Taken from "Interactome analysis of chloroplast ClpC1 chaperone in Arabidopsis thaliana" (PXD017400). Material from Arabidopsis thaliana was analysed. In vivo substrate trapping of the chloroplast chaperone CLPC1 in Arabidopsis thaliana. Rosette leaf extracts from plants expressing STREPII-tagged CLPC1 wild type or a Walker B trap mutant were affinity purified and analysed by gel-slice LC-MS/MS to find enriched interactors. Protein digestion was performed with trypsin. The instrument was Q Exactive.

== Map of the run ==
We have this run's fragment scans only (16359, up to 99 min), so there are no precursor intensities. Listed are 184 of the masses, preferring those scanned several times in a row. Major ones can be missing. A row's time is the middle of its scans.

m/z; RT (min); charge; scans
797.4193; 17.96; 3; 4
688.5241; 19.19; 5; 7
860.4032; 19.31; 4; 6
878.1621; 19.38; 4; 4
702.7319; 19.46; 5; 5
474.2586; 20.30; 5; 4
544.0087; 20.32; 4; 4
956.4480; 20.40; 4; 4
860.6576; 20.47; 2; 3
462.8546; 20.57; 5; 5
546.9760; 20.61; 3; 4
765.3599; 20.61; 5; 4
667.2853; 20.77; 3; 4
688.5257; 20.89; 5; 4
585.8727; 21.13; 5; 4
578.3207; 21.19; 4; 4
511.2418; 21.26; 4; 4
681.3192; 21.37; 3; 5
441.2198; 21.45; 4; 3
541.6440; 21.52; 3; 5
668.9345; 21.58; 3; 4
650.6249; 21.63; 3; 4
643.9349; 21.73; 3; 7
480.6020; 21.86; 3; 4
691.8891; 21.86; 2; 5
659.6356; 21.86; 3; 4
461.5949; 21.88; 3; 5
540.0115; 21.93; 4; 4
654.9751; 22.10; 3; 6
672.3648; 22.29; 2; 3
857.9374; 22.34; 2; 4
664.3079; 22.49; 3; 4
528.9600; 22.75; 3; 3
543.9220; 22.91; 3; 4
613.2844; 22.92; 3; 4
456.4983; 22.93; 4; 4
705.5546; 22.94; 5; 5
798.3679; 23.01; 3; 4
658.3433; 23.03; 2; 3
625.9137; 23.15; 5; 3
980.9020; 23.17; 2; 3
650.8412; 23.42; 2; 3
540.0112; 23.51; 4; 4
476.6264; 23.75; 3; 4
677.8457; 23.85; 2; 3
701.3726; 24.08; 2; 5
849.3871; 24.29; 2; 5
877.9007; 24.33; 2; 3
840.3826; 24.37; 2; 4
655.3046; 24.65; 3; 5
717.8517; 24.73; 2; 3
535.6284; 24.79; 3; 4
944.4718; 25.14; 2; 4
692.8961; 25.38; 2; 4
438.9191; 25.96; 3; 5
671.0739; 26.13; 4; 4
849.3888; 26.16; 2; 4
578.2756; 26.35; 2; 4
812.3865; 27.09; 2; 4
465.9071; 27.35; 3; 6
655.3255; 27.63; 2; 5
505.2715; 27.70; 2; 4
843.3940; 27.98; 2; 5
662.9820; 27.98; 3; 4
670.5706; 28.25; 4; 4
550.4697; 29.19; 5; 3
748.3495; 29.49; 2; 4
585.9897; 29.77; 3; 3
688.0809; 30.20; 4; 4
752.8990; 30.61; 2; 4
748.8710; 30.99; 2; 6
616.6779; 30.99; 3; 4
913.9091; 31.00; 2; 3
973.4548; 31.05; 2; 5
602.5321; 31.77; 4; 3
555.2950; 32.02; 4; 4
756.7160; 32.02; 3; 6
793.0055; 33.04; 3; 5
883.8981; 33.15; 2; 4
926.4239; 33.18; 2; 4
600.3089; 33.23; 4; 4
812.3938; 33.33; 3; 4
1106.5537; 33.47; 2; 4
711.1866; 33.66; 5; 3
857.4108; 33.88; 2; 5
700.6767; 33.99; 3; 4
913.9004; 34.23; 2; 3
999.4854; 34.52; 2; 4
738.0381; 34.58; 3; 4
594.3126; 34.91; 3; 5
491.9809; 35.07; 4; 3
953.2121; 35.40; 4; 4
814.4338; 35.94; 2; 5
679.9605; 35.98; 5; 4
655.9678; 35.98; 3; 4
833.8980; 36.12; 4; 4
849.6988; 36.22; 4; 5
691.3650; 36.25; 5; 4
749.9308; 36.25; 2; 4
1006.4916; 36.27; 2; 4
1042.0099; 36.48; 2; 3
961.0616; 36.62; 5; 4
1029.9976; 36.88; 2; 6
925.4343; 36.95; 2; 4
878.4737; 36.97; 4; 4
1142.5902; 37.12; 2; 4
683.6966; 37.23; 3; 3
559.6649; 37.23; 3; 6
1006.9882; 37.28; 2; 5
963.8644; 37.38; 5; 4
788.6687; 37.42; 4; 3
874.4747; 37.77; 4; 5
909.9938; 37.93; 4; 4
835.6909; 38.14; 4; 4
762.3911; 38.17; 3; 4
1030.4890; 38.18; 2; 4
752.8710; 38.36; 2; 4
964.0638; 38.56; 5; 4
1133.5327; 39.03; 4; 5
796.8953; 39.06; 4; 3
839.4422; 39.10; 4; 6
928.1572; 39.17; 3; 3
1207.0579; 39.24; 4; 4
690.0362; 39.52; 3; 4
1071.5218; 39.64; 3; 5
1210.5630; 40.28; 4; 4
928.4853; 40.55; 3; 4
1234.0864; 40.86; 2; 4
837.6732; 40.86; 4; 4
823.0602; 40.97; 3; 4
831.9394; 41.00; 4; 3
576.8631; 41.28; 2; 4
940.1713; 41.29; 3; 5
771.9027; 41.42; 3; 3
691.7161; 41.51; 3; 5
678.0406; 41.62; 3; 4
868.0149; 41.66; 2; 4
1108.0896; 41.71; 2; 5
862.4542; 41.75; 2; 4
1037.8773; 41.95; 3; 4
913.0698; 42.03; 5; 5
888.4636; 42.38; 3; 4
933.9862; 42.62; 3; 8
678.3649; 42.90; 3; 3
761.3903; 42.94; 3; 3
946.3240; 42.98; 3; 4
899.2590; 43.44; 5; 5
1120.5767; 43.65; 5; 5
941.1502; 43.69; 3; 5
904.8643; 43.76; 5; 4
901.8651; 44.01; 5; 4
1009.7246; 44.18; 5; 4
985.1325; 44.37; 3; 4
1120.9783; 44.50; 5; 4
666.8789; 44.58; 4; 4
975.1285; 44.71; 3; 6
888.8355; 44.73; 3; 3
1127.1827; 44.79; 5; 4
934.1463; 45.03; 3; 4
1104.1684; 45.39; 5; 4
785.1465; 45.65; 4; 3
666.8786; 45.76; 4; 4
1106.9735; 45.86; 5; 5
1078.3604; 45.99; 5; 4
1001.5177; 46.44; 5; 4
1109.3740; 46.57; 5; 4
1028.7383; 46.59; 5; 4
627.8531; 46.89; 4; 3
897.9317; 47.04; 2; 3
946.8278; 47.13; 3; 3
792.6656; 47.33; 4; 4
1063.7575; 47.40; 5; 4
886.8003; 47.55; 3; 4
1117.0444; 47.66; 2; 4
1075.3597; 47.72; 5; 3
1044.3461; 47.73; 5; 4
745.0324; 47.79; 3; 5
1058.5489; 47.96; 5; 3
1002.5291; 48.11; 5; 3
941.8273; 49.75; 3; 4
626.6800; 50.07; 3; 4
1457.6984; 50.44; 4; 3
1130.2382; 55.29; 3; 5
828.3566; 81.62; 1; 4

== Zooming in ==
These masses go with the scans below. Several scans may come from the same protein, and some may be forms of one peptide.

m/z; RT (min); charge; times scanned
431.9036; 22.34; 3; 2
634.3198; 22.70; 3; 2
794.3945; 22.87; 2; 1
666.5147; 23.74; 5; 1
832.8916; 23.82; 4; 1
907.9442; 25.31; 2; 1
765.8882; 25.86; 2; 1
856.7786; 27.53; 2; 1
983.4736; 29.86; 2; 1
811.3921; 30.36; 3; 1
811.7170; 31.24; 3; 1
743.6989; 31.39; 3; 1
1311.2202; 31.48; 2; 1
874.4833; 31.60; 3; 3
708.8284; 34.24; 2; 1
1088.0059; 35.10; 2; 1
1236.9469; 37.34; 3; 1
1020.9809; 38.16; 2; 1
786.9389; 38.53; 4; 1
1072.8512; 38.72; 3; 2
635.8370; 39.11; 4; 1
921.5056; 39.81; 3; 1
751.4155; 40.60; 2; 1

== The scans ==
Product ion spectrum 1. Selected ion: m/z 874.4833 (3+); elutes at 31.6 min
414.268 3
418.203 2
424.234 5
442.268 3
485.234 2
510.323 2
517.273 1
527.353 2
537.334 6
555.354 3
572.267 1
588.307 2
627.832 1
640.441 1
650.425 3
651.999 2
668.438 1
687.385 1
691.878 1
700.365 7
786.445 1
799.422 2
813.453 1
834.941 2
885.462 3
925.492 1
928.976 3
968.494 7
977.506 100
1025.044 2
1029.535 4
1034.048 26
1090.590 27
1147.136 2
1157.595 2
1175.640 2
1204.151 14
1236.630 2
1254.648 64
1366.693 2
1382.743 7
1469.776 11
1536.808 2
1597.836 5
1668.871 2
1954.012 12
Sequence: TLGGILLPSTAQSKPQGGEVVAVGEGR
Confidence: firm
Source protein: 20 kDa chaperonin, chloroplastic (CPN20, O65282)
Marked peaks: 418.203 y4, 442.268 b5, 485.234 int(PSTAQ), 517.273 y5, 537.334 b6-H2O, 555.354 b6, 572.267 int(PSTAQS), 588.307 y6, 627.832 y13(2+), 640.441 a7, 650.425 b7-H2O, 668.438 b7, 687.385 y7, 691.878 y14(2+), 786.445 y8, 799.422 y16(2+), 834.941 y17(2+), 885.462 y18(2+), 928.976 y19(2+), 968.494 y20-H2O(2+), 977.506 y20(2+), 1025.044 y21-H2O(2+), 1029.535 y11, 1034.048 y21(2+), 1090.590 y22(2+), 1147.136 y23(2+), 1157.595 y12, 1175.640 y24(2+), 1204.151 y25(2+), 1236.630 y13-H2O, 1254.648 y13, 1382.743 y14, 1469.776 y15, 1597.836 y16, 1668.871 y17, 1954.012 y20

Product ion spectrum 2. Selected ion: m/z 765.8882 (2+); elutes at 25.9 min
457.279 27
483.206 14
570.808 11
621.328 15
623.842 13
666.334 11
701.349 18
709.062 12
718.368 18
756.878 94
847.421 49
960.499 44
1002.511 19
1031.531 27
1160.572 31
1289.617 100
Sequence: QIEEALEQGSEAVK
Confidence: good
Source protein: Chloroplastic group IIB intron splicing facilitator CRS2-B, chloroplastic (CRS2B, Q9LF14)
Marked peaks: 483.206 b4-NH3, 666.334 b6-H2O, 701.349 y7-NH3, 718.368 y7, 756.878 precursor-H2O(2+), 847.421 y8, 960.499 y9, 1031.531 y10, 1160.572 y11, 1289.617 y12

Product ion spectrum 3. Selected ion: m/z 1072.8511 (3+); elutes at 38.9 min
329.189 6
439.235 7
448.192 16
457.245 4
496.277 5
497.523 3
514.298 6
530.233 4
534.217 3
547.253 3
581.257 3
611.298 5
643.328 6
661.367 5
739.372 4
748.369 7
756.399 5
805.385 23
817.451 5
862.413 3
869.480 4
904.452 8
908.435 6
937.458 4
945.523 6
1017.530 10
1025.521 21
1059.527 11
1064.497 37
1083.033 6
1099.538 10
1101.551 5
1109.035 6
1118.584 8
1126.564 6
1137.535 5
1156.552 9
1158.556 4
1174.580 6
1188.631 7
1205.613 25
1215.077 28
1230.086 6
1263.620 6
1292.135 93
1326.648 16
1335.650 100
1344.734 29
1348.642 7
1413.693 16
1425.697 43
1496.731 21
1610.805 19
Sequence: DFQGVSPSSFDGNGNYSIGVKDQGVFPEIR
Confidence: good
Source protein: Large ribosomal subunit protein uL5c (RPL5, O04603)
Marked peaks: 448.192 b4, 514.298 y4, 530.233 b5-NH3, 534.217 int(PSSFD), 547.253 b5, 661.367 y5, 817.451 y7, 945.523 y8, 1025.521 y19(2+), 1083.033 y20(2+), 1156.552 y21(2+), 1188.631 y10, 1292.135 y24(2+), 1326.648 y25-H2O(2+), 1335.650 y25(2+), 1344.734 y12, 1413.693 y27(2+)

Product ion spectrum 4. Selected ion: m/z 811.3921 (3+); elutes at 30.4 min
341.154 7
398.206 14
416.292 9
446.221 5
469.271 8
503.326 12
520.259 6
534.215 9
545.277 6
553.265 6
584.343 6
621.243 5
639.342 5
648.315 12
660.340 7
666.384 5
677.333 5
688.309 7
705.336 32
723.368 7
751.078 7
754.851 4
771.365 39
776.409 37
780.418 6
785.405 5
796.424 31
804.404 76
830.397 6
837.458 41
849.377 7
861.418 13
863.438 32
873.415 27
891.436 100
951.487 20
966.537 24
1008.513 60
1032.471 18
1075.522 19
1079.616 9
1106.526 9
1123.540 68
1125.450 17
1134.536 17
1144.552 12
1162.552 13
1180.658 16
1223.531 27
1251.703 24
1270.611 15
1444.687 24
Sequence: TRDFQGVSPSSFDGNGNYSIGVK
Confidence: firm
Source protein: Large ribosomal subunit protein uL5c (RPL5, O04603)
Marked peaks: 416.292 y4, 446.221 b8(2+), 503.326 y5, 520.259 b4, 553.265 y11-H2O(2+), 648.315 b5, 666.384 y6, 688.309 b6-NH3, 705.336 b6, 771.365 y15(2+), 776.409 a7, 780.418 y7, 804.404 b7, 837.458 y8, 863.438 a8, 873.415 b8-H2O, 891.436 b8, 951.487 y9, 1008.513 y10, 1075.522 b10, 1106.526 y11-NH3, 1123.540 y11, 1134.536 b22-H2O(2+), 1144.552 b11-H2O, 1162.552 b11, 1270.611 y12, 1444.687 y14

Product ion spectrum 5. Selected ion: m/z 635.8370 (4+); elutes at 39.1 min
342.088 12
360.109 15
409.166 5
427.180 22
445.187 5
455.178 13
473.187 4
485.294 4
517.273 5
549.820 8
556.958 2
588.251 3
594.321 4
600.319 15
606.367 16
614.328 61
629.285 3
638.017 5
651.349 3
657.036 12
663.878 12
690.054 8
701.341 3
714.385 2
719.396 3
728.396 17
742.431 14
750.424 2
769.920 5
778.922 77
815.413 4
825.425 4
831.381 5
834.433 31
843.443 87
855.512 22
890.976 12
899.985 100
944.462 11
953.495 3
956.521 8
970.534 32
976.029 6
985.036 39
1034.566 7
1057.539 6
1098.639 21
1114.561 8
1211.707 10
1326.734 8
Sequence: EDDIVGILETEDIKDLKPLNDR
Confidence: firm
Source protein: 20 kDa chaperonin, chloroplastic (CPN20, O65282)
Marked peaks: 342.088 b3-H2O, 360.109 b3, 455.178 b4-H2O, 473.187 b4, 517.273 y4, 549.820 y9(2+), 600.319 y15(3+), 606.367 y10(2+), 614.328 y5, 629.285 b6, 638.017 y16(3+), 657.036 y17(3+), 663.878 y11(2+), 690.054 y18(3+), 719.396 y12-H2O(2+), 728.396 y12(2+), 742.431 y6, 769.920 y13-H2O(2+), 778.922 y13(2+), 834.433 y14-H2O(2+), 843.443 y14(2+), 855.512 y7, 890.976 y15-H2O(2+), 899.985 y15(2+), 953.495 y8-NH3, 956.521 y16(2+), 970.534 y8, 976.029 y17-H2O(2+), 985.036 y17(2+), 1034.566 y18(2+), 1098.639 y9, 1211.707 y10, 1326.734 y11

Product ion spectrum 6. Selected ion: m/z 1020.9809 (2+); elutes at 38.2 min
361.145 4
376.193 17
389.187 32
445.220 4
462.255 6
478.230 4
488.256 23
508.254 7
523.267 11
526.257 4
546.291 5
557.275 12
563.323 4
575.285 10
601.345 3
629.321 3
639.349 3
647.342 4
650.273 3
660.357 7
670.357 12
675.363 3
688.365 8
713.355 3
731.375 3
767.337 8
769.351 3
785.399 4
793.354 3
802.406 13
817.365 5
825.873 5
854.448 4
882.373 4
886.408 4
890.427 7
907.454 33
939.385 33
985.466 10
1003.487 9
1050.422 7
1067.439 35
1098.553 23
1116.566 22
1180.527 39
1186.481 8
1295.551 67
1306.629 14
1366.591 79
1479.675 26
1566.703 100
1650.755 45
Sequence: VFEVSLADLQGDEDNAYR
Confidence: firm
Source protein: Small ribosomal subunit protein eS1z (RPS3AA, Q9CAV0)
Marked peaks: 376.193 b3, 523.267 y4, 675.363 b6, 767.337 y6, 882.373 y7, 939.385 y8, 1050.422 y9-NH3, 1067.439 y9, 1180.527 y10, 1295.551 y11, 1366.591 y12, 1479.675 y13, 1566.703 y14

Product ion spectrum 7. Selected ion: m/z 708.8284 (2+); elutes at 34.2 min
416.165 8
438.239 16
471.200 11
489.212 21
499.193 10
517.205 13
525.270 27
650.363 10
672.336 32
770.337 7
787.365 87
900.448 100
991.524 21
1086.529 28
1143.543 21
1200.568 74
Sequence: TDGGWIDFSYQK
Confidence: firm
Source protein: RING-type E3 ubiquitin transferase (AT9943_LOCUS12894, A0A7G2ERR4)
Marked peaks: 438.239 y3, 489.212 a5, 499.193 b5-H2O, 517.205 b5, 525.270 y4, 672.336 y5, 770.337 y6-NH3, 787.365 y6, 900.448 y7, 1086.529 y8, 1143.543 y9, 1200.568 y10

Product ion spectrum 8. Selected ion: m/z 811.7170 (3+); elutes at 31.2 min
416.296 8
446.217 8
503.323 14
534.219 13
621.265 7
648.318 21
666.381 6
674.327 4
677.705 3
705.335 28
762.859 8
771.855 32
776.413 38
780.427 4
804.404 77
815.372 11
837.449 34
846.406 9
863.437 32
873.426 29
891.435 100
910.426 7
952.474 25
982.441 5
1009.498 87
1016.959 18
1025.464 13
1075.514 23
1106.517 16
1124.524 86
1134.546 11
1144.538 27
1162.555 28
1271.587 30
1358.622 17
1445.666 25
Against scan 4, the neutral mass is about 0.97 Da heavier. Shared peaks include that scan's b8, b8(2+), b10, b11, y5, y6, y7 and y8. Shifted by that mass: that scan's y9 to 952.474, y10 to 1009.498, y11 to 1124.524, y12 to 1271.587, y14 to 1445.666.
Sequence: TRDFQGVSPSSFDGN[Deamidated]GNYSIGVK
Confidence: firm
Source protein: Large ribosomal subunit protein uL5c (RPL5, O04603)
Marked peaks: 446.217 b8(2+), 503.323 y5, 534.219 int(PSSFD), 648.318 b5, 666.381 y6, 705.335 b6, 762.859 y15-H2O(2+), 771.855 y15(2+), 780.427 y7, 804.404 b7, 815.372 y16(2+), 837.449 y8, 863.437 a8, 873.426 b8-H2O, 891.435 b8, 952.474 y9, 1009.498 y10, 1075.514 b10, 1106.517 y11-H2O, 1124.524 y11, 1144.538 b11-H2O, 1162.555 b11, 1271.587 y12, 1358.622 y13, 1445.666 y14

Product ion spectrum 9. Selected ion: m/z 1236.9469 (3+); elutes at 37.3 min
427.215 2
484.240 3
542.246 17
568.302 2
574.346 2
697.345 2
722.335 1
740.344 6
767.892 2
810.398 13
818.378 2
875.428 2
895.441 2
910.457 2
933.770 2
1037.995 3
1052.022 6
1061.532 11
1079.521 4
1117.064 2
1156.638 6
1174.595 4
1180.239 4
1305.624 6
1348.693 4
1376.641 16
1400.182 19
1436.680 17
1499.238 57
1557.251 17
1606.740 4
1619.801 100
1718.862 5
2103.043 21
Sequence: AVPDTLDPTPEILDEPASEVPSSSSISVDADKMAPK
Confidence: good
Source protein: Small ribosomal subunit protein uS10c (RPS10, Q9LK61)
Marked peaks: 484.240 b5, 542.246 int(PDTLD), 568.302 int(PEILD), 574.346 y5, 697.345 int(PEILDE), 810.398 y16(2+), 875.428 y8, 910.457 b9, 1052.022 y21(2+), 1061.532 y10, 1174.595 y11, 1180.239 y34(3+), 1348.693 y13, 1400.182 y27(2+), 1499.238 y29(2+), 1619.801 y16, 1718.862 y17, 2103.043 y21

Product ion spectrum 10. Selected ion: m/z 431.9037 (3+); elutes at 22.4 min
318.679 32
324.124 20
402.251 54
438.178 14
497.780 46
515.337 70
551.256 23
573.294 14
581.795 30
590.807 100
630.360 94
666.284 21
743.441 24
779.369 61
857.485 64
Sequence: LEEYMILGLGR
Confidence: fair
Source protein: TAF RNA polymerase I subunit A (At1g53200, F4HPS7), if the peptide is right
Marked peaks: 402.251 y4, 515.337 y5, 581.795 y10-H2O(2+), 590.807 y10(2+), 666.284 b5, 779.369 b6

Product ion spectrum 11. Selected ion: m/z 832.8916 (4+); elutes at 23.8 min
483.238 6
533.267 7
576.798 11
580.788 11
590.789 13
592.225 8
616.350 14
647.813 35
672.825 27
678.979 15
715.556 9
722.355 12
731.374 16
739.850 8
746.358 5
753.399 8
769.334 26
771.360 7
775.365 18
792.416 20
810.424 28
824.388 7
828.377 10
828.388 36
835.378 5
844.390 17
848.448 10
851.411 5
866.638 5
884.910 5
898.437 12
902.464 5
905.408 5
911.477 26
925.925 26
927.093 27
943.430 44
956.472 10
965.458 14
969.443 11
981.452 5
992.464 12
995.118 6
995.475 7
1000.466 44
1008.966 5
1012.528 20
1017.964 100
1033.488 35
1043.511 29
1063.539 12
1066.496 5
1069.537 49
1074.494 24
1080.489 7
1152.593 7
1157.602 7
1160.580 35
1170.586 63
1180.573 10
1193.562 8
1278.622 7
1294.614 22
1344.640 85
Sequence: TEVGYSHGIVHNPSYEDVC[Propionamide]TGTTGHNEVVR
Confidence: good
Source protein: Peptide methionine sulfoxide reductase A4, chloroplastic (MSR4, P54150)
Marked peaks: 576.798 y11-H2O(2+), 590.789 b11(2+), 592.225 int(PSYED), 616.350 y5, 647.813 b12(2+), 672.825 y12(2+), 678.979 y18(3+), 722.355 y13(2+), 739.850 b14(2+), 753.399 y6, 771.360 y14-NH3(2+), 775.365 y28(4+), 792.416 y7-H2O, 810.424 y7, 828.388 precursor-H2O(4+), 835.378 y15-H2O(2+), 844.390 y15(2+), 911.477 y8, 925.925 y16(2+), 927.093 y25(3+), 943.430 b17(2+), 969.443 y17(2+), 981.452 y26(3+), 995.475 y9-NH3, 1000.466 y27(3+), 1008.966 y18-H2O(2+), 1012.528 y9, 1017.964 y18(2+), 1033.488 y28(3+), 1043.511 b10, 1069.537 y10, 1152.593 y11-H2O, 1170.586 y11, 1180.573 b11, 1294.614 b12, 1344.640 y12

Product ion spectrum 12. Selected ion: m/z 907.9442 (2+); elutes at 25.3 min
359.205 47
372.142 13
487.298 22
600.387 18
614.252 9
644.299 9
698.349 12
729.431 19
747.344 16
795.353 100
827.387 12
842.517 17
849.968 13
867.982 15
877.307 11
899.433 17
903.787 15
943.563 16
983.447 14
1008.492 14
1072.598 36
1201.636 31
Sequence: [Acetyl]-AEENQEETLELKPSR
Confidence: firm
Source protein: Methylesterase 17 (MES17, Q9SG92)
Marked peaks: 359.205 y3, 372.142 b3, 487.298 y4, 600.387 y5, 614.252 b5, 729.431 y6, 842.517 y7, 899.433 precursor-NH3(2+), 943.563 y8, 1072.598 y9, 1201.636 y10

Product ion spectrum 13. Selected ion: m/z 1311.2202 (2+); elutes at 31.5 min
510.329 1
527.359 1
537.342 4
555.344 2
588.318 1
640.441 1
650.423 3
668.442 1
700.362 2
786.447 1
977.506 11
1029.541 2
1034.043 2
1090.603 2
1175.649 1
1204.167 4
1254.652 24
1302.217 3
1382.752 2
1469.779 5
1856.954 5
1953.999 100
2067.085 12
The same neutral mass as scan 1, at another charge and at about the same time. Shared peaks include scan 1's y14, y15, y20, y20(2+), y21(2+), y22(2+), y24(2+) and y25(2+).
Sequence: TLGGILLPSTAQSKPQGGEVVAVGEGR
Confidence: good
Source protein: 20 kDa chaperonin, chloroplastic (CPN20, O65282)
Marked peaks: 527.359 a6, 537.342 b6-H2O, 555.344 b6, 588.318 y6, 640.441 a7, 650.423 b7-H2O, 668.442 b7, 786.447 y8, 977.506 y20(2+), 1029.541 y11, 1034.043 y21(2+), 1090.603 y22(2+), 1175.649 y24(2+), 1204.167 y25(2+), 1254.652 y13, 1302.217 precursor-H2O(2+), 1382.752 y14, 1469.779 y15, 1856.954 y19, 1953.999 y20, 2067.085 y21

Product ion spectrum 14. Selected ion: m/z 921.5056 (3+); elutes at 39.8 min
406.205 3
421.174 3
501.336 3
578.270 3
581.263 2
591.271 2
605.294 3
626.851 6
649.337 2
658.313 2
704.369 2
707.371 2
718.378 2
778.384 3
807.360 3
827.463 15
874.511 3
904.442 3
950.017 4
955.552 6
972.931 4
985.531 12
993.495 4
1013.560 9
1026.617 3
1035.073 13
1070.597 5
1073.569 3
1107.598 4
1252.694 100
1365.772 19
Sequence: IFYGNVVAYDAALLPEAKPNDLQIK
Confidence: good
Source protein: Similarity to unknown protein (Q9LU52)
Marked peaks: 406.205 b3-H2O, 421.174 int(AYDA), 501.336 y4, 578.270 b5-NH3, 626.851 y11(2+), 827.463 y7, 950.017 y17(2+), 955.552 y8, 985.531 y18(2+), 1035.073 y19(2+), 1252.694 y11, 1365.772 y12

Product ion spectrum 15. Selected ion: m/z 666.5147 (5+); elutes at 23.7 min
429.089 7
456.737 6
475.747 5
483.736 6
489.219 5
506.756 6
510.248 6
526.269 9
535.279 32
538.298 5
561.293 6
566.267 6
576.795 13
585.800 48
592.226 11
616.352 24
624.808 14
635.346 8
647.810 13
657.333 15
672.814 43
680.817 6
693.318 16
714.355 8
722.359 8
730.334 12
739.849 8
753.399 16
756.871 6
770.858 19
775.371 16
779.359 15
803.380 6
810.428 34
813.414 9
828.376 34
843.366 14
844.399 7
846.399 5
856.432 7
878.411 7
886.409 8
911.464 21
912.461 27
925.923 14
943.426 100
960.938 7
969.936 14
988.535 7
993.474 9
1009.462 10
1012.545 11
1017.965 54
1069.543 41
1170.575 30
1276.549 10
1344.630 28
Sequence: TEVGYSHGIVHNPSYEDVC[Propionamide]TGTTGHNEVVR
Confidence: tentative
Source protein: Peptide methionine sulfoxide reductase A4, chloroplastic (MSR4, P54150), if the peptide is right
Marked peaks: 506.756 y9(2+), 526.269 y10-H2O(2+), 535.279 y10(2+), 576.795 y11-H2O(2+), 585.800 y11(2+), 592.226 int(PSYED), 616.352 y5, 647.810 b12(2+), 672.814 y12(2+), 722.359 y13(2+), 739.849 b14(2+), 753.399 y6, 770.858 y14-H2O(2+), 810.428 y7, 844.399 y15(2+), 911.464 y8, 925.923 y16(2+), 943.426 b17(2+), 960.938 y17-NH3(2+), 1009.462 y18-NH3(2+), 1017.965 y18(2+), 1069.543 y10, 1170.575 y11, 1344.630 y12

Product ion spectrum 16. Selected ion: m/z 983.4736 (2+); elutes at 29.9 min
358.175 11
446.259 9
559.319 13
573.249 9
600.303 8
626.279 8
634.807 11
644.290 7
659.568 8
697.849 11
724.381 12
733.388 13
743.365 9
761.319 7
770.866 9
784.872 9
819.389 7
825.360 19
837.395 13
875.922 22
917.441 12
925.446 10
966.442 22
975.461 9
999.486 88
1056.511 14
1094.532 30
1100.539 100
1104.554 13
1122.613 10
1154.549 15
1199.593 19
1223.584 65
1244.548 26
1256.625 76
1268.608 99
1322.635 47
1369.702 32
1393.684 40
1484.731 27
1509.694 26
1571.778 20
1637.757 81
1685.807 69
Sequence: SQLEDAVEKEDFEEAVK
Confidence: firm
Source protein: Protein EXECUTER 2, chloroplastic (EX2, Q94AT5)
Marked peaks: 446.259 y4, 573.249 b5, 626.279 b6-H2O, 644.290 b6, 743.365 b7, 819.389 y14(2+), 825.360 b14(2+), 837.395 y7, 875.922 y15(2+), 966.442 y8, 1094.532 y9, 1223.584 y10, 1244.548 b11, 1322.635 y11, 1393.684 y12, 1637.757 y14

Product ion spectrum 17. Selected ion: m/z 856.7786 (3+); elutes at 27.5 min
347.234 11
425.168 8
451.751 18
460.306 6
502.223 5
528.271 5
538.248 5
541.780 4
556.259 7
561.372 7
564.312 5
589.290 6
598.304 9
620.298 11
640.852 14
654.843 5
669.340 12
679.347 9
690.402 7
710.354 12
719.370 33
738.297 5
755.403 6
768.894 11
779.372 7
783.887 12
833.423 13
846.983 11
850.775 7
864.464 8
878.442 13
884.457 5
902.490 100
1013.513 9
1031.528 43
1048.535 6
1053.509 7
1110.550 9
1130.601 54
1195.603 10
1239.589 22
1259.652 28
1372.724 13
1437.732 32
Sequence: VVVEHDGKTTELEVEPDETILSK as its M+1 isotope
Confidence: firm
Source protein: Ferredoxin C 1, chloroplastic (FDC1, O23344)
Marked peaks: 347.234 y3, 451.751 y8(2+), 460.306 y4, 561.372 y5, 564.312 b5, 589.290 b11-H2O(2+), 598.304 b11(2+), 654.843 b12(2+), 679.347 b6, 690.402 y6, 710.354 b13-H2O(2+), 719.370 b13(2+), 768.894 b14(2+), 833.423 b15(2+), 850.775 precursor-NH3(3+), 864.464 b8, 884.457 y8-H2O, 902.490 y8, 1013.513 y9-H2O, 1031.528 y9, 1048.535 b10-H2O, 1130.601 y10, 1195.603 b11, 1259.652 y11, 1372.724 y12, 1437.732 b13

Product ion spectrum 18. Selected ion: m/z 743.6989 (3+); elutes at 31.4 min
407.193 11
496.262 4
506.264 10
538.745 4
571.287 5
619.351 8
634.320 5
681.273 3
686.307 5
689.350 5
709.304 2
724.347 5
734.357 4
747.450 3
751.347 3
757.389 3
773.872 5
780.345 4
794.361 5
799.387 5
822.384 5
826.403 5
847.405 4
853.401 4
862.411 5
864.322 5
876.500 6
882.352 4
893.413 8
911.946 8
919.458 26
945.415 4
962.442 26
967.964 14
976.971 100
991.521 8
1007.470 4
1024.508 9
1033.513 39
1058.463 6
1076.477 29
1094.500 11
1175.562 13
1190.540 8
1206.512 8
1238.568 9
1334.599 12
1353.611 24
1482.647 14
Sequence: YLDGERLDFEDEKIVMEK
Confidence: firm
Source protein: RING-type E3 ubiquitin transferase (AT9943_LOCUS12894, A0A7G2ERR4)
Marked peaks: 407.193 y3, 496.262 y8(2+), 506.264 y4, 619.351 y5, 634.320 y10(2+), 689.350 y17(3+), 734.357 b6, 747.450 y6, 853.401 b14-H2O(2+), 862.411 b14(2+), 876.500 y7, 911.946 b15(2+), 919.458 y15(2+), 945.415 b8-NH3, 962.442 b8, 967.964 y16-H2O(2+), 976.971 y16(2+), 991.521 y8, 1024.508 y17-H2O(2+), 1033.513 y17(2+), 1238.568 b10, 1353.611 b11, 1482.647 b12

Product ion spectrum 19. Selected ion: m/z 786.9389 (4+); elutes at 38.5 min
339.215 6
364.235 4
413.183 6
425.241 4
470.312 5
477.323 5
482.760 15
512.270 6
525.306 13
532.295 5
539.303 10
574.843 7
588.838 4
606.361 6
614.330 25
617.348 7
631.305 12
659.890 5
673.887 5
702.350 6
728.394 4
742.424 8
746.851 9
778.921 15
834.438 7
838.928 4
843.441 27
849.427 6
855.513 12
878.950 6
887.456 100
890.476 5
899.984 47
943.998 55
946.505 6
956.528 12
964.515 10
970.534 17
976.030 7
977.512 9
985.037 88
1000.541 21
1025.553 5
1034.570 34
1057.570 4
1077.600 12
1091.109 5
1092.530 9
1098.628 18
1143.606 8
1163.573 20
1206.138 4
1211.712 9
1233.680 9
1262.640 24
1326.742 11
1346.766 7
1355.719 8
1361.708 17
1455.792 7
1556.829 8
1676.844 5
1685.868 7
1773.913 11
Compared with scan 5, the neutral mass is about 604.41 Da heavier. Shared peaks include scan 5's y11, y12(2+), y13(2+), y14(2+), y15(2+), y16(2+), y17(2+) and y18(2+). Shifted by that mass: scan 5's b3 to 964.515 (b8 here), b4 to 1077.600 (b9 here), b6 to 1233.680 (b11 here).
Sequence: HLILKEDDIVGILETEDIKDLKPLNDR
Confidence: firm
Source protein: 20 kDa chaperonin, chloroplastic (CPN20, O65282)
Marked peaks: 364.235 b3, 425.241 b7(2+), 477.323 b4, 482.760 b8(2+), 539.303 b9(2+), 588.838 b10(2+), 606.361 y10(2+), 614.330 y5, 617.348 b11(2+), 673.887 b12(2+), 728.394 y12(2+), 742.424 y6, 778.921 y13(2+), 834.438 y14-H2O(2+), 843.441 y14(2+), 855.513 y7, 899.984 y15(2+), 946.505 b8-H2O, 956.528 y16(2+), 964.515 b8, 970.534 y8, 976.030 y17-H2O(2+), 985.037 y17(2+), 1025.553 y18-H2O(2+), 1034.570 y18(2+), 1077.600 b9, 1091.109 y19(2+), 1098.628 y9, 1206.138 y21(2+), 1211.712 y10, 1233.680 b11, 1326.742 y11, 1346.766 b12, 1455.792 y12, 1556.829 y13, 1685.868 y14
Likely co-fragmented peptide: GVSLLLPTDVVVADKFAPDANSK, charge 3, m/z 786.10; its peaks: 631.305 y6, 977.512 y9, 1092.530 y10, 1163.573 y11, 1262.640 y12, 1361.708 y13, 1676.844 y16, 1773.913 y17

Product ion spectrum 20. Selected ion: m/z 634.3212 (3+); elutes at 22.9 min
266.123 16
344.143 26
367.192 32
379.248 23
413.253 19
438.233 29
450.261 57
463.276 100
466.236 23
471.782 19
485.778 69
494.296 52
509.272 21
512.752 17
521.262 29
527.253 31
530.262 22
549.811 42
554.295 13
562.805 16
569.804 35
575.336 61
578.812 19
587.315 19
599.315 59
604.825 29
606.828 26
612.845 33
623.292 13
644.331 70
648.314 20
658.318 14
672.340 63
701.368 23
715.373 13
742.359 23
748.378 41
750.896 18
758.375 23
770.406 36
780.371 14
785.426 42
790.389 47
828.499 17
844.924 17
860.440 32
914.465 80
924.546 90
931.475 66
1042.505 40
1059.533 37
Sequence: no peptide assigned

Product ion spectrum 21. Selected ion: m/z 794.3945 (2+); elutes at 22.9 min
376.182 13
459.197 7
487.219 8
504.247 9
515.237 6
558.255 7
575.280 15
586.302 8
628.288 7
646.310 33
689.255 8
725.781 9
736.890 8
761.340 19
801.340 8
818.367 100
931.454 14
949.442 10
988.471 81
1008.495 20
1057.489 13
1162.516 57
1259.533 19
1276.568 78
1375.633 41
Sequence: IVVNC[Propionamide]GIGDAAQNDK
Confidence: good
Source protein: Large ribosomal subunit protein uL5c (RPL5, O04603)
Marked peaks: 376.182 y3, 487.219 y4-NH3, 504.247 y4, 558.255 y5-NH3, 575.280 y5, 646.310 y6, 761.340 y7, 801.340 y8-NH3, 818.367 y8, 931.454 y9, 988.471 y10, 1162.516 y11, 1259.533 y12-NH3, 1276.568 y12, 1375.633 y13

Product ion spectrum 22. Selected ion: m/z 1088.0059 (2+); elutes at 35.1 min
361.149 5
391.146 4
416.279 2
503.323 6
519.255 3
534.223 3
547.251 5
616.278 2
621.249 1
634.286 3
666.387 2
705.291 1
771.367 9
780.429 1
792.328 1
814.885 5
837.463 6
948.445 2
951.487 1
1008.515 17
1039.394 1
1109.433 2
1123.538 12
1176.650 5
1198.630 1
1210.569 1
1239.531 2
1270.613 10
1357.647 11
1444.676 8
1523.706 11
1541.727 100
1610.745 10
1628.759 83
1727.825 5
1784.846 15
Compared with scan 4, the neutral mass is about 257.16 Da lighter. Shared peaks include scan 4's y7, y8, y9, y10, y11, y12, y14 and y15(2+). Shifted by that mass: that scan's b7 to 547.251 (b5 here), b8 to 634.286 (b6 here).
Sequence: DFQGVSPSSFDGNGNYSIGVK
Confidence: firm
Source protein: Large ribosomal subunit protein uL5c (RPL5, O04603)
Marked peaks: 503.323 y5, 519.255 a5, 534.223 int(PSSFD), 547.251 b5, 616.278 b6-H2O, 634.286 b6, 666.387 y6, 771.367 y15(2+), 780.429 y7, 814.885 y16(2+), 837.463 y8, 948.445 y19-NH3(2+), 951.487 y9, 1008.515 y10, 1123.538 y11, 1270.613 y12, 1357.647 y13, 1444.676 y14, 1523.706 y15-H2O, 1541.727 y15, 1610.745 y16-H2O, 1628.759 y16, 1727.825 y17, 1784.846 y18

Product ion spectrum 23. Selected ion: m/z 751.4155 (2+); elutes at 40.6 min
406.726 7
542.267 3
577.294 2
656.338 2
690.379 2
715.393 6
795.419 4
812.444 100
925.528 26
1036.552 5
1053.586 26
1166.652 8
Sequence: AYTLQLPPLWSGR
Confidence: good
Source protein: Thaumatin-like protein (AXX17_At1g67870, A0A178W659)
Marked peaks: 406.726 y7(2+), 577.294 b5, 690.379 b6, 715.393 y6, 795.419 y7-NH3, 812.444 y7, 925.528 y8, 1036.552 y9-NH3, 1053.586 y9, 1166.652 y10

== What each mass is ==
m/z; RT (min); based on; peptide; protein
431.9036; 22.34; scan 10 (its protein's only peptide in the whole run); LEEYMILGLGR (uncertain); TAF RNA polymerase I subunit A (F4HPS7), if the peptide is right (rests on one peptide)
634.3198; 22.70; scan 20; no label; -
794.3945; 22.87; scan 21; IVVNC[Propionamide]GIGDAAQNDK; RPL5
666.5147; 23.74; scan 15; TEVGYSHGIVHNPSYEDVC[Propionamide]TGTTGHNEVVR (only a guess); MSR4, if the peptide is right
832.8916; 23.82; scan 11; TEVGYSHGIVHNPSYEDVC[Propionamide]TGTTGHNEVVR; MSR4
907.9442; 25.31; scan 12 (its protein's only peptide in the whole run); [Acetyl]-AEENQEETLELKPSR; MES17 (rests on one peptide)
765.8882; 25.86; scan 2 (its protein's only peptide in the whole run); QIEEALEQGSEAVK; CRS2B (rests on one peptide)
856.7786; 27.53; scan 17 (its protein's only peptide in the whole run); VVVEHDGKTTELEVEPDETILSK as its M+1 isotope; FDC1 (rests on one peptide)
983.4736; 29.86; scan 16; SQLEDAVEKEDFEEAVK; EX2
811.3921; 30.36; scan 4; TRDFQGVSPSSFDGNGNYSIGVK; RPL5
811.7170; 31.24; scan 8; TRDFQGVSPSSFDGN[Deamidated]GNYSIGVK; RPL5
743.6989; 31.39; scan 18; YLDGERLDFEDEKIVMEK; RING-type E3 ubiquitin transferase (A0A7G2ERR4)
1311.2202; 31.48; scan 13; TLGGILLPSTAQSKPQGGEVVAVGEGR; CPN20
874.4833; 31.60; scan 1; TLGGILLPSTAQSKPQGGEVVAVGEGR; CPN20
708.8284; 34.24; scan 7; TDGGWIDFSYQK; RING-type E3 ubiquitin transferase (A0A7G2ERR4)
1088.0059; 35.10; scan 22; DFQGVSPSSFDGNGNYSIGVK; RPL5
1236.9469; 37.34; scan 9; AVPDTLDPTPEILDEPASEVPSSSSISVDADKMAPK; RPS10
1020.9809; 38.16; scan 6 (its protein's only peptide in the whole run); VFEVSLADLQGDEDNAYR; RPS3AA (rests on one peptide)
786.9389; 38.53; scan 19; HLILKEDDIVGILETEDIKDLKPLNDR; CPN20
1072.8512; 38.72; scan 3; DFQGVSPSSFDGNGNYSIGVKDQGVFPEIR; RPL5
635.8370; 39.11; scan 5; EDDIVGILETEDIKDLKPLNDR; CPN20
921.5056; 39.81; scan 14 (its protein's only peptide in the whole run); IFYGNVVAYDAALLPEAKPNDLQIK; Similarity to unknown protein (Q9LU52) (rests on one peptide)
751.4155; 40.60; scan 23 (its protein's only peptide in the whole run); AYTLQLPPLWSGR; Thaumatin-like protein (A0A178W659) (rests on one peptide)

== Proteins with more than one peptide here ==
- Scans 1, 5, 13 and 19: 3 peptides of 20 kDa chaperonin, chloroplastic (CPN20, O65282). These scans cover residues 80-106 and 140-166 of its 253 residues.
- Scans 3, 4, 8, 21 and 22: 4 peptides of Large ribosomal subunit protein uL5c (RPL5, O04603). These scans cover residues 89-103 and 166-197 of its 262 residues.
- Scans 7 and 18: 2 peptides of RING-type E3 ubiquitin transferase (AT9943_LOCUS12894, A0A7G2ERR4). These scans cover residues 114-131 and 169-180 of its 556 residues.